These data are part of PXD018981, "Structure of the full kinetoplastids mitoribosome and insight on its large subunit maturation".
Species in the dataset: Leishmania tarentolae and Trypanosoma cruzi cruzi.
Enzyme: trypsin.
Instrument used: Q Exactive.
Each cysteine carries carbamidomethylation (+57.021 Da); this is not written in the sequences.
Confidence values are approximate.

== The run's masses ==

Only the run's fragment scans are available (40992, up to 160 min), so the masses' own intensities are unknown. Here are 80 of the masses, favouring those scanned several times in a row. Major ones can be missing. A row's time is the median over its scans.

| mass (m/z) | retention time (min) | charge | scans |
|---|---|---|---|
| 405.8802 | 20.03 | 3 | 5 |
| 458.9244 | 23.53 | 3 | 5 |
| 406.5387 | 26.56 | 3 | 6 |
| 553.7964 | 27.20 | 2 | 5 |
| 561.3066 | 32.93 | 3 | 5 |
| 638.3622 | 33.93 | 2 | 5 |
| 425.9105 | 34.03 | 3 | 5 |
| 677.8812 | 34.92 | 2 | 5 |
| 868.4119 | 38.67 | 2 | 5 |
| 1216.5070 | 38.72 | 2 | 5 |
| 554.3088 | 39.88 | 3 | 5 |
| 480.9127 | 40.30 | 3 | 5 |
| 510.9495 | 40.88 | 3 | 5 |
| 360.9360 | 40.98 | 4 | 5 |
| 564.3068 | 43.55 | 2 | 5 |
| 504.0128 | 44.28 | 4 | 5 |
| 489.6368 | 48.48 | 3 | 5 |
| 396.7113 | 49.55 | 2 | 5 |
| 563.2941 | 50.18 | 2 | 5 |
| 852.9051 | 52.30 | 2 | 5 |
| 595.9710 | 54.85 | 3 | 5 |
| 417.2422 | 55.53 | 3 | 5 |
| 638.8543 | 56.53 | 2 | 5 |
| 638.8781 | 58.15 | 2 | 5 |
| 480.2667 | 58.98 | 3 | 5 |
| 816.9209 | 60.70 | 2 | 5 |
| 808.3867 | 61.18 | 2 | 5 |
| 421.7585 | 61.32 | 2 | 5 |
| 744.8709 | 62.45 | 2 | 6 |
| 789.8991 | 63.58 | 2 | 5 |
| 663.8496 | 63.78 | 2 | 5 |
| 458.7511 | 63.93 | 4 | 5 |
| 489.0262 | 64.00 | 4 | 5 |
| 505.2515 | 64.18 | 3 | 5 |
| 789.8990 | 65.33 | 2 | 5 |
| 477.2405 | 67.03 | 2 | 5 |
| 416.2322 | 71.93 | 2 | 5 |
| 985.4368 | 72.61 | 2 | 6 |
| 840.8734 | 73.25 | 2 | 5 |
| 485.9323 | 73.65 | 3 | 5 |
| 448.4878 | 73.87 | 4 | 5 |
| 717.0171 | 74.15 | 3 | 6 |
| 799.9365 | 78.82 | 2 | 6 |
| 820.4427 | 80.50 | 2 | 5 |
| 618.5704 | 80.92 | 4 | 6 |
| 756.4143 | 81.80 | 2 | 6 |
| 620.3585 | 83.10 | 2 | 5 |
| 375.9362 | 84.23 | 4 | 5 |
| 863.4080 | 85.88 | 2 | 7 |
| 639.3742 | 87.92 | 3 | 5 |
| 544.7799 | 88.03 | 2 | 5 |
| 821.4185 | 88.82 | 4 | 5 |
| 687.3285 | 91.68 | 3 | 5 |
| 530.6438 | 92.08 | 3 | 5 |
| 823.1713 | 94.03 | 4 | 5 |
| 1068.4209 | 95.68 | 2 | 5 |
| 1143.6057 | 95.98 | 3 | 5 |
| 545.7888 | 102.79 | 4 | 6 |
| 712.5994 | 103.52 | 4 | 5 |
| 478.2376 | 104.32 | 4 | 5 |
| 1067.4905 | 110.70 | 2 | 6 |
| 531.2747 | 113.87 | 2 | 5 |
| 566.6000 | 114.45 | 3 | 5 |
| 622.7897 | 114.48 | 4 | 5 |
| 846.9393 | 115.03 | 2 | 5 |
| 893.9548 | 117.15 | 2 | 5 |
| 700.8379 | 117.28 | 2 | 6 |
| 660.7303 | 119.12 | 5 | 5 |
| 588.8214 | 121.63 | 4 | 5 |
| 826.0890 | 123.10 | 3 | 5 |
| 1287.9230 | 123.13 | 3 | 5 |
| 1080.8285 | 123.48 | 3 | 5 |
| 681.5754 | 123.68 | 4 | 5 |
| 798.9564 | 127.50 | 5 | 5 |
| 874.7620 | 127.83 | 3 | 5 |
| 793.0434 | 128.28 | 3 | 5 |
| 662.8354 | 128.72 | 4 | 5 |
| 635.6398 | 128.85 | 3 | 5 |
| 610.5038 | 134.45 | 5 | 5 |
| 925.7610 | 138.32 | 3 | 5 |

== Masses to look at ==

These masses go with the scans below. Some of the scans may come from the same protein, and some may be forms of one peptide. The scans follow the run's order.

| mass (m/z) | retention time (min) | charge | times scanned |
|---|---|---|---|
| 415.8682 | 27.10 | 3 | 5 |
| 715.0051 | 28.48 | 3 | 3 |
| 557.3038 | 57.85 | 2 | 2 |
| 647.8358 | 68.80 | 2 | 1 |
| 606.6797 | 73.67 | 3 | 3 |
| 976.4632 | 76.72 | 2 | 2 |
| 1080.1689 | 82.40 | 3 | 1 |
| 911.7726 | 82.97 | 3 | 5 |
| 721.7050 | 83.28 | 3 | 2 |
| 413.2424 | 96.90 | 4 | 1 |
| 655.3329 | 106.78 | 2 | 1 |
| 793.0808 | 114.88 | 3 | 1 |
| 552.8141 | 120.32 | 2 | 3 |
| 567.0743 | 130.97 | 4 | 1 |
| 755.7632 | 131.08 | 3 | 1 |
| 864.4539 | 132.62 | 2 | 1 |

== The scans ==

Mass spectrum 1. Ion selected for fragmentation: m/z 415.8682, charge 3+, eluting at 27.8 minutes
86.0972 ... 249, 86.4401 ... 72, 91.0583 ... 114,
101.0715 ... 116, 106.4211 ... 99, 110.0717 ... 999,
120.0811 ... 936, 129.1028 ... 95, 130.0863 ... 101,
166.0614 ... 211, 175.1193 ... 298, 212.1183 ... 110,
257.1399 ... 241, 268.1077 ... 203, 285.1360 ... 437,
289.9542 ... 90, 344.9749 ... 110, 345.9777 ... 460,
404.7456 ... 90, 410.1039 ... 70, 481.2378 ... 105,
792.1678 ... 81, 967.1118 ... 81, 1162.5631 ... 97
Rank 1: no peptide assigned

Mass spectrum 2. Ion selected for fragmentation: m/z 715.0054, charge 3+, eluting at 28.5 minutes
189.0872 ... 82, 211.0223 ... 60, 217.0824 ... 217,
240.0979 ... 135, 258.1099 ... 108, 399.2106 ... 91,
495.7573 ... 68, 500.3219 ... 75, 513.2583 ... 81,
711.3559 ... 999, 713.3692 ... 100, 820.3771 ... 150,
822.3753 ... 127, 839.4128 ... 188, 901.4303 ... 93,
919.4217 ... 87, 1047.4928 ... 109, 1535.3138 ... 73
Rank 1: TDTSKTADVQEQQPTNHSR
Probability: 90%
Lower-ranked matches: n/a
From: Uncharacterized protein (LtaPh_1503300, A0A640KHI2)
Ions assigned: 189.0872 a2; 217.0824 b2; 240.0979 int QE-H2O; 258.1099 int QE; 399.2106 y3; 513.2583 y4; 711.3559 y6; 820.3771 b8; 822.3753 y7-NH3; 839.4128 y7; 901.4303 b9-H2O; 919.4217 b9; 1047.4928 b10

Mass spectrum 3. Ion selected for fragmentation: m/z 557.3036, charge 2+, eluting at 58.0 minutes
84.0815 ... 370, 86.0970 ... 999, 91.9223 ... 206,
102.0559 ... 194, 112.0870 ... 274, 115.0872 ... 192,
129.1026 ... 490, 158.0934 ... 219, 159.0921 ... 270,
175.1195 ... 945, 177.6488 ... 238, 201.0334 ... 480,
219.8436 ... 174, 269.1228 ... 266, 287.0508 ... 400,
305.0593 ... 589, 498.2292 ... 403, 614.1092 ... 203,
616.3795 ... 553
Rank 1: unassigned

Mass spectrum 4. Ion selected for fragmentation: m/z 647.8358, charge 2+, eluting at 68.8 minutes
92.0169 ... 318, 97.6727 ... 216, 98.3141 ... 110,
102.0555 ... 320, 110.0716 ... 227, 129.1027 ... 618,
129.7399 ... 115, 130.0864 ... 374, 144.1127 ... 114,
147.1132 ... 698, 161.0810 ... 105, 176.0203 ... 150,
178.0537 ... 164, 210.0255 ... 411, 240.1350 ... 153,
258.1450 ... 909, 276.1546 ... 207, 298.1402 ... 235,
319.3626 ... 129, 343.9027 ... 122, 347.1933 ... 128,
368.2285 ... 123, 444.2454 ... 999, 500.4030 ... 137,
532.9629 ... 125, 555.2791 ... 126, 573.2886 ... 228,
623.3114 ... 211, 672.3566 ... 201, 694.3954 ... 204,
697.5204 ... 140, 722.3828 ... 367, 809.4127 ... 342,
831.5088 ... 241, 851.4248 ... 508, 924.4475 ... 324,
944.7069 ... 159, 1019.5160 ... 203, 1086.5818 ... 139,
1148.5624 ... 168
Rank 1: SGLLDHVEPAEK
Probability: 99%
Lower-ranked matches: n/a
From: Uncharacterized protein (LtaPh_1503300, A0A640KHI2)
Ions assigned: 102.0555 immonium E; 110.0716 immonium H; 129.1027 y1-H2O; 130.0864 y1-NH3; 147.1132 y1; 240.1350 b3-H2O; 258.1450 b3; 276.1546 y2; 298.1402 int EPA; 347.1933 y3; 444.2454 y4; 555.2791 y5-H2O; 573.2886 y5; 623.3114 b6; 672.3566 y6; 722.3828 b7; 809.4127 y7; 851.4248 b8; 924.4475 y8; 1019.5160 b10; 1148.5624 b11

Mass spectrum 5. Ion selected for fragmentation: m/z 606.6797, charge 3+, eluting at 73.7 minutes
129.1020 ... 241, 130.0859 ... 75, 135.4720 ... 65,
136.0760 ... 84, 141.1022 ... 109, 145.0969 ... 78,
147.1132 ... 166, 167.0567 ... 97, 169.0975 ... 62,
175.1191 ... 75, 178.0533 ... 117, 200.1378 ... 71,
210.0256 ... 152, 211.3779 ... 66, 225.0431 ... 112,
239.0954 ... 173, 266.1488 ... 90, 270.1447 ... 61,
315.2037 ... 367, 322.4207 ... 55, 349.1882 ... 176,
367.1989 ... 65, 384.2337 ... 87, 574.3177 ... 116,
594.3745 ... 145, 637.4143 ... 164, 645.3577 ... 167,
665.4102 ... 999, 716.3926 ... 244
Rank 1: IRNPLAPPATAAASATPAK
Probability: 90%
Lower-ranked matches: n/a
From: Uncharacterized protein (LtaPh_1503300, A0A640KHI2)
Ions assigned: 129.1020 y1-H2O; 130.0859 y1-NH3; 141.1022 int AP-CO; 147.1132 y1; 169.0975 int AP; 200.1378 y2-H2O; 266.1488 int APP; 270.1447 int PAT; 315.2037 y3; 367.1989 int PPAT; 384.2337 b3; 574.3177 y6; 594.3745 b5; 637.4143 a6; 645.3577 y7; 665.4102 b6; 716.3926 y8

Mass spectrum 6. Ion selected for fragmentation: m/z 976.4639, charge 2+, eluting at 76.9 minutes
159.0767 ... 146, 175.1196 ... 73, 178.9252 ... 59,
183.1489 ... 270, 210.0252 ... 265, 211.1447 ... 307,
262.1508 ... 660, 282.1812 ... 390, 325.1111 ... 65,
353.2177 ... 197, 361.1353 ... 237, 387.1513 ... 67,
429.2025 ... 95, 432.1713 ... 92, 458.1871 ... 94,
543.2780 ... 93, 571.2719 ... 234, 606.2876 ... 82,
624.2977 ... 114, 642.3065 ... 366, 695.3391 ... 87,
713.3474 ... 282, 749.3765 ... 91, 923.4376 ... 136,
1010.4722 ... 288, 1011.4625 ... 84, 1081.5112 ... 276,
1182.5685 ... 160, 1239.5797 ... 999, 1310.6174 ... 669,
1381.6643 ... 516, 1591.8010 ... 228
Rank 1: ASSDPLAAGTASSSTGTLDSR
Probability: 99%
Lower-ranked matches: n/a
From: Uncharacterized protein (LtaPh_1503300, A0A640KHI2)
Ions assigned: 159.0767 b2; 175.1196 y1; 183.1489 int PL-CO; 211.1447 int PL; 262.1508 y2; 282.1812 int PLA; 353.2177 int PLAA; 361.1353 b4; 387.1513 int SSDP; 458.1871 b5; 543.2780 a6; 571.2719 b6; 624.2977 b7-H2O; 642.3065 b7; 695.3391 b8-H2O; 713.3474 b8; 749.3765 y7; 923.4376 y9; 1010.4722 y10; 1011.4625 b12-H2O; 1081.5112 y11; 1182.5685 y12; 1239.5797 y13; 1310.6174 y14; 1381.6643 y15; 1591.8010 y17

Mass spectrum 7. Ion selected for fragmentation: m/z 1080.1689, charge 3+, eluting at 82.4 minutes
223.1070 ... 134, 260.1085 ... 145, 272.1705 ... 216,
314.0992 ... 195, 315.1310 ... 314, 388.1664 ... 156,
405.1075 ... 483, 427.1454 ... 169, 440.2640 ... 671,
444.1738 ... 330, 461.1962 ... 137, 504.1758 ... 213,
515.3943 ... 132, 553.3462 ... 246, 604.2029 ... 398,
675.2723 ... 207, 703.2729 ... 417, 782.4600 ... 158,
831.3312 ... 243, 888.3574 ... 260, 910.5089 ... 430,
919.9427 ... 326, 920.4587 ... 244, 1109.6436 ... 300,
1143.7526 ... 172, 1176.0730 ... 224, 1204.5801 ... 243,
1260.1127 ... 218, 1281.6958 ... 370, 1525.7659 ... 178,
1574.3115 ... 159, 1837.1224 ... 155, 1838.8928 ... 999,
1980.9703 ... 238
Rank 1: AQDECVQGPSSVAAPSEEDGDAKGAQTLPAPR
Probability: 99%
Lower-ranked matches: n/a
From: Uncharacterized protein (LtaPh_1503300, A0A640KHI2)
Ions assigned: 260.1085 int CV; 272.1705 y2; 315.1310 b3; 388.1664 int CVQ; 405.1075 int DEC; 427.1454 b4-NH3; 440.2640 y4; 444.1738 b4; 504.1758 int DECV; 553.3462 y5; 604.2029 b5; 703.2729 b6; 782.4600 y7; 831.3312 b7; 888.3574 b8; 910.5089 y9; 919.9427 y18^2+; 1109.6436 y11; 1176.0730 y24^2+; 1204.5801 y25^2+; 1260.1127 y26-NH3^2+; 1281.6958 y13; 1525.7659 y15; 1838.8928 y18; 1980.9703 y20

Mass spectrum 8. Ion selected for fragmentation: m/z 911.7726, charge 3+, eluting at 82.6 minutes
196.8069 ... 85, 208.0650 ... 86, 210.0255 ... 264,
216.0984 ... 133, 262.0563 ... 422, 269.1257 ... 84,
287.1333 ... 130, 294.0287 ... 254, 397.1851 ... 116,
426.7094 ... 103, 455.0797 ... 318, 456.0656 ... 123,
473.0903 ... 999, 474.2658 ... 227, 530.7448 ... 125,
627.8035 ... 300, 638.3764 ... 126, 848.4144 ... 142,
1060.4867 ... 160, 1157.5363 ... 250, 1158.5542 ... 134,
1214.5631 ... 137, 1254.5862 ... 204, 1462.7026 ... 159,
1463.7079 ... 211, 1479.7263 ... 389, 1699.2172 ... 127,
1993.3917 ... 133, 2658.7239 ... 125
Rank 1: QSAQGASPLRPEEGAPPPDATSDERGL
Probability: 90%
Lower-ranked matches: n/a
From: Uncharacterized protein (LtaPh_1503300, A0A640KHI2)
Ions assigned: 216.0984 b2; 269.1257 b3-H2O; 287.1333 b3; 397.1851 b4-H2O; 474.2658 y4; 530.7448 y10^2+; 627.8035 y12^2+; 848.4144 y8; 1060.4867 y10; 1157.5363 y11; 1254.5862 y12; 1462.7026 b15-NH3; 1463.7079 b15-NH3 iso1; 1479.7263 b15

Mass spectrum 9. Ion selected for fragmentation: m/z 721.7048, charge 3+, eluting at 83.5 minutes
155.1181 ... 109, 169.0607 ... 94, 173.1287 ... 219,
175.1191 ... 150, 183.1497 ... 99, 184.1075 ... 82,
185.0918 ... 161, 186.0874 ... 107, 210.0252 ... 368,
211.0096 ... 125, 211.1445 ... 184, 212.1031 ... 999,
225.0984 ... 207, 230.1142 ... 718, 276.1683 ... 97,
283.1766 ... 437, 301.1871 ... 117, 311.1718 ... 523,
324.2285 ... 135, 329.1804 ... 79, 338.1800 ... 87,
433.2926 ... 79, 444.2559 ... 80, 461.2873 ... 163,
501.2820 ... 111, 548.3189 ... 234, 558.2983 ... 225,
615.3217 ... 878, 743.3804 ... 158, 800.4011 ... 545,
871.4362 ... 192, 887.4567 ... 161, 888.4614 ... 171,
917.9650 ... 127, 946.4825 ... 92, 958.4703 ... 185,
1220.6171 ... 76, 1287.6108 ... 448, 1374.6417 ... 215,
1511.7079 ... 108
Rank 1: GATVPLIHSPTMSAGQGGGPATR
Probability: 99%
Lower-ranked matches: n/a
From: Uncharacterized protein (LtaPh_1503300, A0A640KHI2)
Ions assigned: 175.1191 y1; 183.1497 int PL-CO; 185.0918 int SP; 186.0874 int GQ; 211.1445 int PL; 212.1031 b3-H2O; 225.0984 int HS; 230.1142 b3; 276.1683 y2; 301.1871 a4; 311.1718 b4-H2O; 324.2285 int PLI; 329.1804 b4; 338.1800 int IHS; 444.2559 y4; 461.2873 int PLIH; 501.2820 y5; 548.3189 int PLIHS; 558.2983 y6; 615.3217 y7; 743.3804 y8; 800.4011 y9; 871.4362 y10; 917.9650 y19^2+; 958.4703 y11; 1287.6108 y14; 1374.6417 y15; 1511.7079 y16

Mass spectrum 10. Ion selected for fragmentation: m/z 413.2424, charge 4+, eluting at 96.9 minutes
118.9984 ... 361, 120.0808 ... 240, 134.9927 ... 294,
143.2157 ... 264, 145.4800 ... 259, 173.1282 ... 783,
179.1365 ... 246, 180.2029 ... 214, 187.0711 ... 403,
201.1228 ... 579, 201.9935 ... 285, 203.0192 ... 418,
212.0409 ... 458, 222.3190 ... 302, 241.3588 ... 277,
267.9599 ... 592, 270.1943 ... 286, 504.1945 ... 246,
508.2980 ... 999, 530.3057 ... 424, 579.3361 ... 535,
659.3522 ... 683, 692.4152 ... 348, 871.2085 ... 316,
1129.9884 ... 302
Rank 1: LRPYEVSLLAPHVR
Probability: 90%
Lower-ranked matches: n/a
From: Uncharacterized protein (LtaPh_1503300, A0A640KHI2)
Ions assigned: 270.1943 b2; 508.2980 y4; 530.3057 b4; 579.3361 y5; 659.3522 b5; 692.4152 y6

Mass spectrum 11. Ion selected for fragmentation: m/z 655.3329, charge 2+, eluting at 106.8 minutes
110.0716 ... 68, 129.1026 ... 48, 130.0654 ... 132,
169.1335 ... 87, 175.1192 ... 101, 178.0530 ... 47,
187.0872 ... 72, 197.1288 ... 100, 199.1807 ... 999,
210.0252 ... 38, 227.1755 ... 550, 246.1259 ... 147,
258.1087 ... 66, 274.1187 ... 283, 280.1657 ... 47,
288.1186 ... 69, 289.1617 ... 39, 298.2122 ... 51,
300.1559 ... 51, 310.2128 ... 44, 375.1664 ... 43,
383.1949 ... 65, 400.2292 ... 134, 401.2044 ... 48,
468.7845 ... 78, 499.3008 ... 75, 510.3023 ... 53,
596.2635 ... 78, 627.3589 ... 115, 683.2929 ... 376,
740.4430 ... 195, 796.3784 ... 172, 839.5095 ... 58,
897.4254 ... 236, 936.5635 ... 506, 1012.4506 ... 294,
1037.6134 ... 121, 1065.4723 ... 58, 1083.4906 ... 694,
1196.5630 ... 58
Rank 1: LLADTLSCFNR
Probability: 99%
Lower-ranked matches: n/a
From: Uncharacterized protein (LtaPh_1503300, A0A640KHI2)
Ions assigned: 175.1192 y1; 199.1807 a2; 227.1755 b2; 288.1186 int ADT; 289.1617 y2; 298.2122 b3; 300.1559 int LAD; 401.2044 int LADT; 596.2635 y4; 683.2929 y5; 796.3784 y6; 897.4254 y7; 1012.4506 y8; 1065.4723 y9-H2O; 1083.4906 y9; 1196.5630 y10
Probably mixed in: SWTPVLQVPQR, 2+, precursor 655.86. Ions: 274.1187 b2; 375.1664 b3; 400.2292 y3; 499.3008 y4; 627.3589 y5; 740.4430 y6; 839.5095 y7; 936.5635 y8; 1037.6134 y9

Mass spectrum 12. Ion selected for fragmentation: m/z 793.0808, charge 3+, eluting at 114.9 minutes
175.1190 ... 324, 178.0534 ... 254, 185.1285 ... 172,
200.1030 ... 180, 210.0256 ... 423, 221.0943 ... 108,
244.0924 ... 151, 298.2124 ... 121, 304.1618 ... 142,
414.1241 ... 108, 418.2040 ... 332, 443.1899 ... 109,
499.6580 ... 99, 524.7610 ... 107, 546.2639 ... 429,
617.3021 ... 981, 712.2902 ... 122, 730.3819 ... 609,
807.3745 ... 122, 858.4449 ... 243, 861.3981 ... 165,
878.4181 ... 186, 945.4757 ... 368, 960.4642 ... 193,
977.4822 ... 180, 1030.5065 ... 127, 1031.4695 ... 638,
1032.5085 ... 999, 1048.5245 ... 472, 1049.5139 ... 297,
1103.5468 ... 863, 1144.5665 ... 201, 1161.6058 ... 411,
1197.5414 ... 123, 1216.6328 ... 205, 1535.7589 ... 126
Rank 1: QIGAHGGADAVALIASSQIAQNER
Probability: 99%
Lower-ranked matches: n/a
From: Uncharacterized protein (LtaPh_1503300, A0A640KHI2)
Ions assigned: 175.1190 y1; 185.1285 int AL; 200.1030 int AQ; 244.0924 int NE; 298.2124 int ALI; 304.1618 y2; 418.2040 y3; 443.1899 int AQNE; 524.7610 b12^2+; 546.2639 y4; 617.3021 y5; 730.3819 y6; 807.3745 b9; 858.4449 y7; 878.4181 b10; 945.4757 y8; 960.4642 b11-NH3; 977.4822 b11; 1030.5065 b12-H2O; 1032.5085 y9; 1048.5245 b12; 1103.5468 y10; 1144.5665 b13-NH3; 1161.6058 b13; 1216.6328 y11

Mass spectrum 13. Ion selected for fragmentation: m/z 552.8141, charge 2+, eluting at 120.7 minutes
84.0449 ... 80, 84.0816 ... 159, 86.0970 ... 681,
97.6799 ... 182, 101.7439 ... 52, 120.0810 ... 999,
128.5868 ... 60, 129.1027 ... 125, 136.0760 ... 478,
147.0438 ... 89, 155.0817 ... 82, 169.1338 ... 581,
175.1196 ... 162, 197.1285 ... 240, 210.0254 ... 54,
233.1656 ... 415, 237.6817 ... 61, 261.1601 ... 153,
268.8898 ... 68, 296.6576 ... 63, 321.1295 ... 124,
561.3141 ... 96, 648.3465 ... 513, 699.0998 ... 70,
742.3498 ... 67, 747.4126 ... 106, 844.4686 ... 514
Rank 1: FLPVSWVTR
Probability: 99%
Lower-ranked matches: n/a
From: Uncharacterized protein (LtaPh_1503300, A0A640KHI2)
Ions assigned: 86.0970 immonium L/I; 120.0810 immonium F; 169.1338 int PV-CO; 175.1196 y1; 197.1285 int PV; 233.1656 a2; 261.1601 b2; 561.3141 y4; 648.3465 y5; 747.4126 y6; 844.4686 y7

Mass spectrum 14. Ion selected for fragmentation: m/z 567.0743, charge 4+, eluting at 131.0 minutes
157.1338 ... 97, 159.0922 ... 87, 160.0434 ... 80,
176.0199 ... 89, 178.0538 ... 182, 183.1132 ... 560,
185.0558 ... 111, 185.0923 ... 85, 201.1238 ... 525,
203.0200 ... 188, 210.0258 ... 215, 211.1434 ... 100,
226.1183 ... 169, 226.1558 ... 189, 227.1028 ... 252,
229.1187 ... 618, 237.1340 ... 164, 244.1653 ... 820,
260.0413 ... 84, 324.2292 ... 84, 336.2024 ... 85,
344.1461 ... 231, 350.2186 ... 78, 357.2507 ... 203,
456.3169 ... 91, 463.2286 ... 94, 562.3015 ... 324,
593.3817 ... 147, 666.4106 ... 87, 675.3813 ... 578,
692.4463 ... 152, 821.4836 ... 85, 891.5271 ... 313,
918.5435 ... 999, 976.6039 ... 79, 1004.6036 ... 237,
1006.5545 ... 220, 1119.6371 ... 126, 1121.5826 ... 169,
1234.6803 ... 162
Rank 1: LDDPQWRPLLLPEVHVLPK
Probability: 99%
Lower-ranked matches: n/a
From: Uncharacterized protein (LtaPh_1503300, A0A640KHI2)
Ions assigned: 159.0922 immonium W; 201.1238 a2; 211.1434 int PL; 226.1183 int PQ; 226.1558 y2-H2O; 227.1028 int PE; 229.1187 b2; 237.1340 int VH; 244.1653 y2; 324.2292 int PLL; 336.2024 int VHV; 344.1461 b3; 350.2186 int HVL; 357.2507 y3; 456.3169 y4; 463.2286 int PEVH; 562.3015 int PEVHV; 593.3817 y5; 675.3813 int PEVHVL; 692.4463 y6; 821.4836 y7; 918.5435 y8; 1121.5826 b9; 1234.6803 b10

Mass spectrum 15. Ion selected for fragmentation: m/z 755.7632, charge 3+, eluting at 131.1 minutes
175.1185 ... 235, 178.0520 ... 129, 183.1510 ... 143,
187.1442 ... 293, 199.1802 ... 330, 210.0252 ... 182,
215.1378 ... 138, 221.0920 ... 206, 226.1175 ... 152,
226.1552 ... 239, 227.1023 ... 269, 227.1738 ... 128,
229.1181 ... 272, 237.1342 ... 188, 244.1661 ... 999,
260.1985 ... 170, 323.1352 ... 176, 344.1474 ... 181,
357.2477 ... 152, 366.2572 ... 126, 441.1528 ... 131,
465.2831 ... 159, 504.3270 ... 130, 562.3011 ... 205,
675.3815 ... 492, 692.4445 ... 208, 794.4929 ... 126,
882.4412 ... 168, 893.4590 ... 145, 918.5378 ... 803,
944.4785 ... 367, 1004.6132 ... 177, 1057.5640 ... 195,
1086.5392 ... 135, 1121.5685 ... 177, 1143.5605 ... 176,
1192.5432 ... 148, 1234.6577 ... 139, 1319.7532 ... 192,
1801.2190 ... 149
The same neutral mass as scan 14, at another charge and at about the same time. Recurring here: scan 14's b2, b3, b9, b10, y2, y3, y6 and y8.
Rank 1: LDDPQWRPLLLPEVHVLPK
Probability: 90%
Lower-ranked matches: n/a
From: Uncharacterized protein (LtaPh_1503300, A0A640KHI2)
Ions assigned: 226.1552 y2-H2O; 229.1181 b2; 244.1661 y2; 344.1474 b3; 357.2477 y3; 562.3011 int PEVHV; 675.3815 int PEVHVL; 692.4445 y6; 918.5378 y8; 1121.5685 b9; 1234.6577 b10

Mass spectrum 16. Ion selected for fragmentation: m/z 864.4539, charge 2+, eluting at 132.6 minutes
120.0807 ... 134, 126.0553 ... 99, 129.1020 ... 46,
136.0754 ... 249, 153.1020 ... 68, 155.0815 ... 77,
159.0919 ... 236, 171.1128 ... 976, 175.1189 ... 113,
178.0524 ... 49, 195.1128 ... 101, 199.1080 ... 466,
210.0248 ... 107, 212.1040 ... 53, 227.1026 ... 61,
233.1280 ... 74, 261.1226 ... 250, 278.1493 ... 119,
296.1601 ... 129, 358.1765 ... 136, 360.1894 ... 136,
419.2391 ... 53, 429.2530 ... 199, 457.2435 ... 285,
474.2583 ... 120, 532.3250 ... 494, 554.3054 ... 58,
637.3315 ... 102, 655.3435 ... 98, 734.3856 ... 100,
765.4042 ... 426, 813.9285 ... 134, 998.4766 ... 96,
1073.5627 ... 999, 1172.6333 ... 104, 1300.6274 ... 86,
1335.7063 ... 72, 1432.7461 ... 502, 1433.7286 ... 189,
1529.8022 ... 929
Rank 1: TPPPYVPLESDLPFR
Probability: 99%
Lower-ranked matches: n/a
From: Uncharacterized protein (LtaPh_1503300, A0A640KHI2)
Ions assigned: 120.0807 immonium F; 136.0754 immonium Y; 171.1128 a2; 175.1189 y1; 195.1128 int PP; 199.1080 b2; 233.1280 int PY-CO; 261.1226 int PY; 278.1493 b3-H2O; 296.1601 b3; 358.1765 int PPY; 360.1894 int PYV; 419.2391 y3; 457.2435 int PPYV; 532.3250 y4; 637.3315 b6-H2O; 655.3435 b6; 734.3856 y6; 765.4042 y13^2+; 813.9285 y14^2+; 1073.5627 y9; 1172.6333 y10; 1335.7063 y11; 1432.7461 y12; 1529.8022 y13

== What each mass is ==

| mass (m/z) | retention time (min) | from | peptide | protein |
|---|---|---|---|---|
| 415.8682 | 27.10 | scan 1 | no label | - |
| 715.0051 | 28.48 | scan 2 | TDTSKTADVQEQQPTNHSR | Uncharacterized protein (A0A640KHI2) |
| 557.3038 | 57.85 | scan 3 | no label | - |
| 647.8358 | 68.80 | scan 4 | SGLLDHVEPAEK | Uncharacterized protein (A0A640KHI2) |
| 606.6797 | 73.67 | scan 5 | IRNPLAPPATAAASATPAK | Uncharacterized protein (A0A640KHI2) |
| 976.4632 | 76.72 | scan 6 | ASSDPLAAGTASSSTGTLDSR | Uncharacterized protein (A0A640KHI2) |
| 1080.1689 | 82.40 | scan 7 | AQDECVQGPSSVAAPSEEDGDAKGAQTLPAPR | Uncharacterized protein (A0A640KHI2) |
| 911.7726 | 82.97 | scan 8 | QSAQGASPLRPEEGAPPPDATSDERGL | Uncharacterized protein (A0A640KHI2) |
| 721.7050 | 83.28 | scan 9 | GATVPLIHSPTMSAGQGGGPATR | Uncharacterized protein (A0A640KHI2) |
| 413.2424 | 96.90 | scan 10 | LRPYEVSLLAPHVR | Uncharacterized protein (A0A640KHI2) |
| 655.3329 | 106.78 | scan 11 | LLADTLSCFNR | Uncharacterized protein (A0A640KHI2) |
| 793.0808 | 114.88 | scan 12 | QIGAHGGADAVALIASSQIAQNER | Uncharacterized protein (A0A640KHI2) |
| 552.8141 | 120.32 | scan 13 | FLPVSWVTR | Uncharacterized protein (A0A640KHI2) |
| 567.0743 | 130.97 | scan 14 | LDDPQWRPLLLPEVHVLPK | Uncharacterized protein (A0A640KHI2) |
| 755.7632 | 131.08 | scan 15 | LDDPQWRPLLLPEVHVLPK | Uncharacterized protein (A0A640KHI2) |
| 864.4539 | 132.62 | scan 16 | TPPPYVPLESDLPFR | Uncharacterized protein (A0A640KHI2) |

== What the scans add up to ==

- Scans 2, 4, 5, 6, 7, 8, 9, 10, 11, 12, 13, 14, 15 and 16: 13 peptides of Uncharacterized protein (LtaPh_1503300, A0A640KHI2). These scans cover residues 38-71, 86-117, 149-167, 173-191, 358-395, 464-487, 578-608, 735-755 and 773-799 of its 799 residues.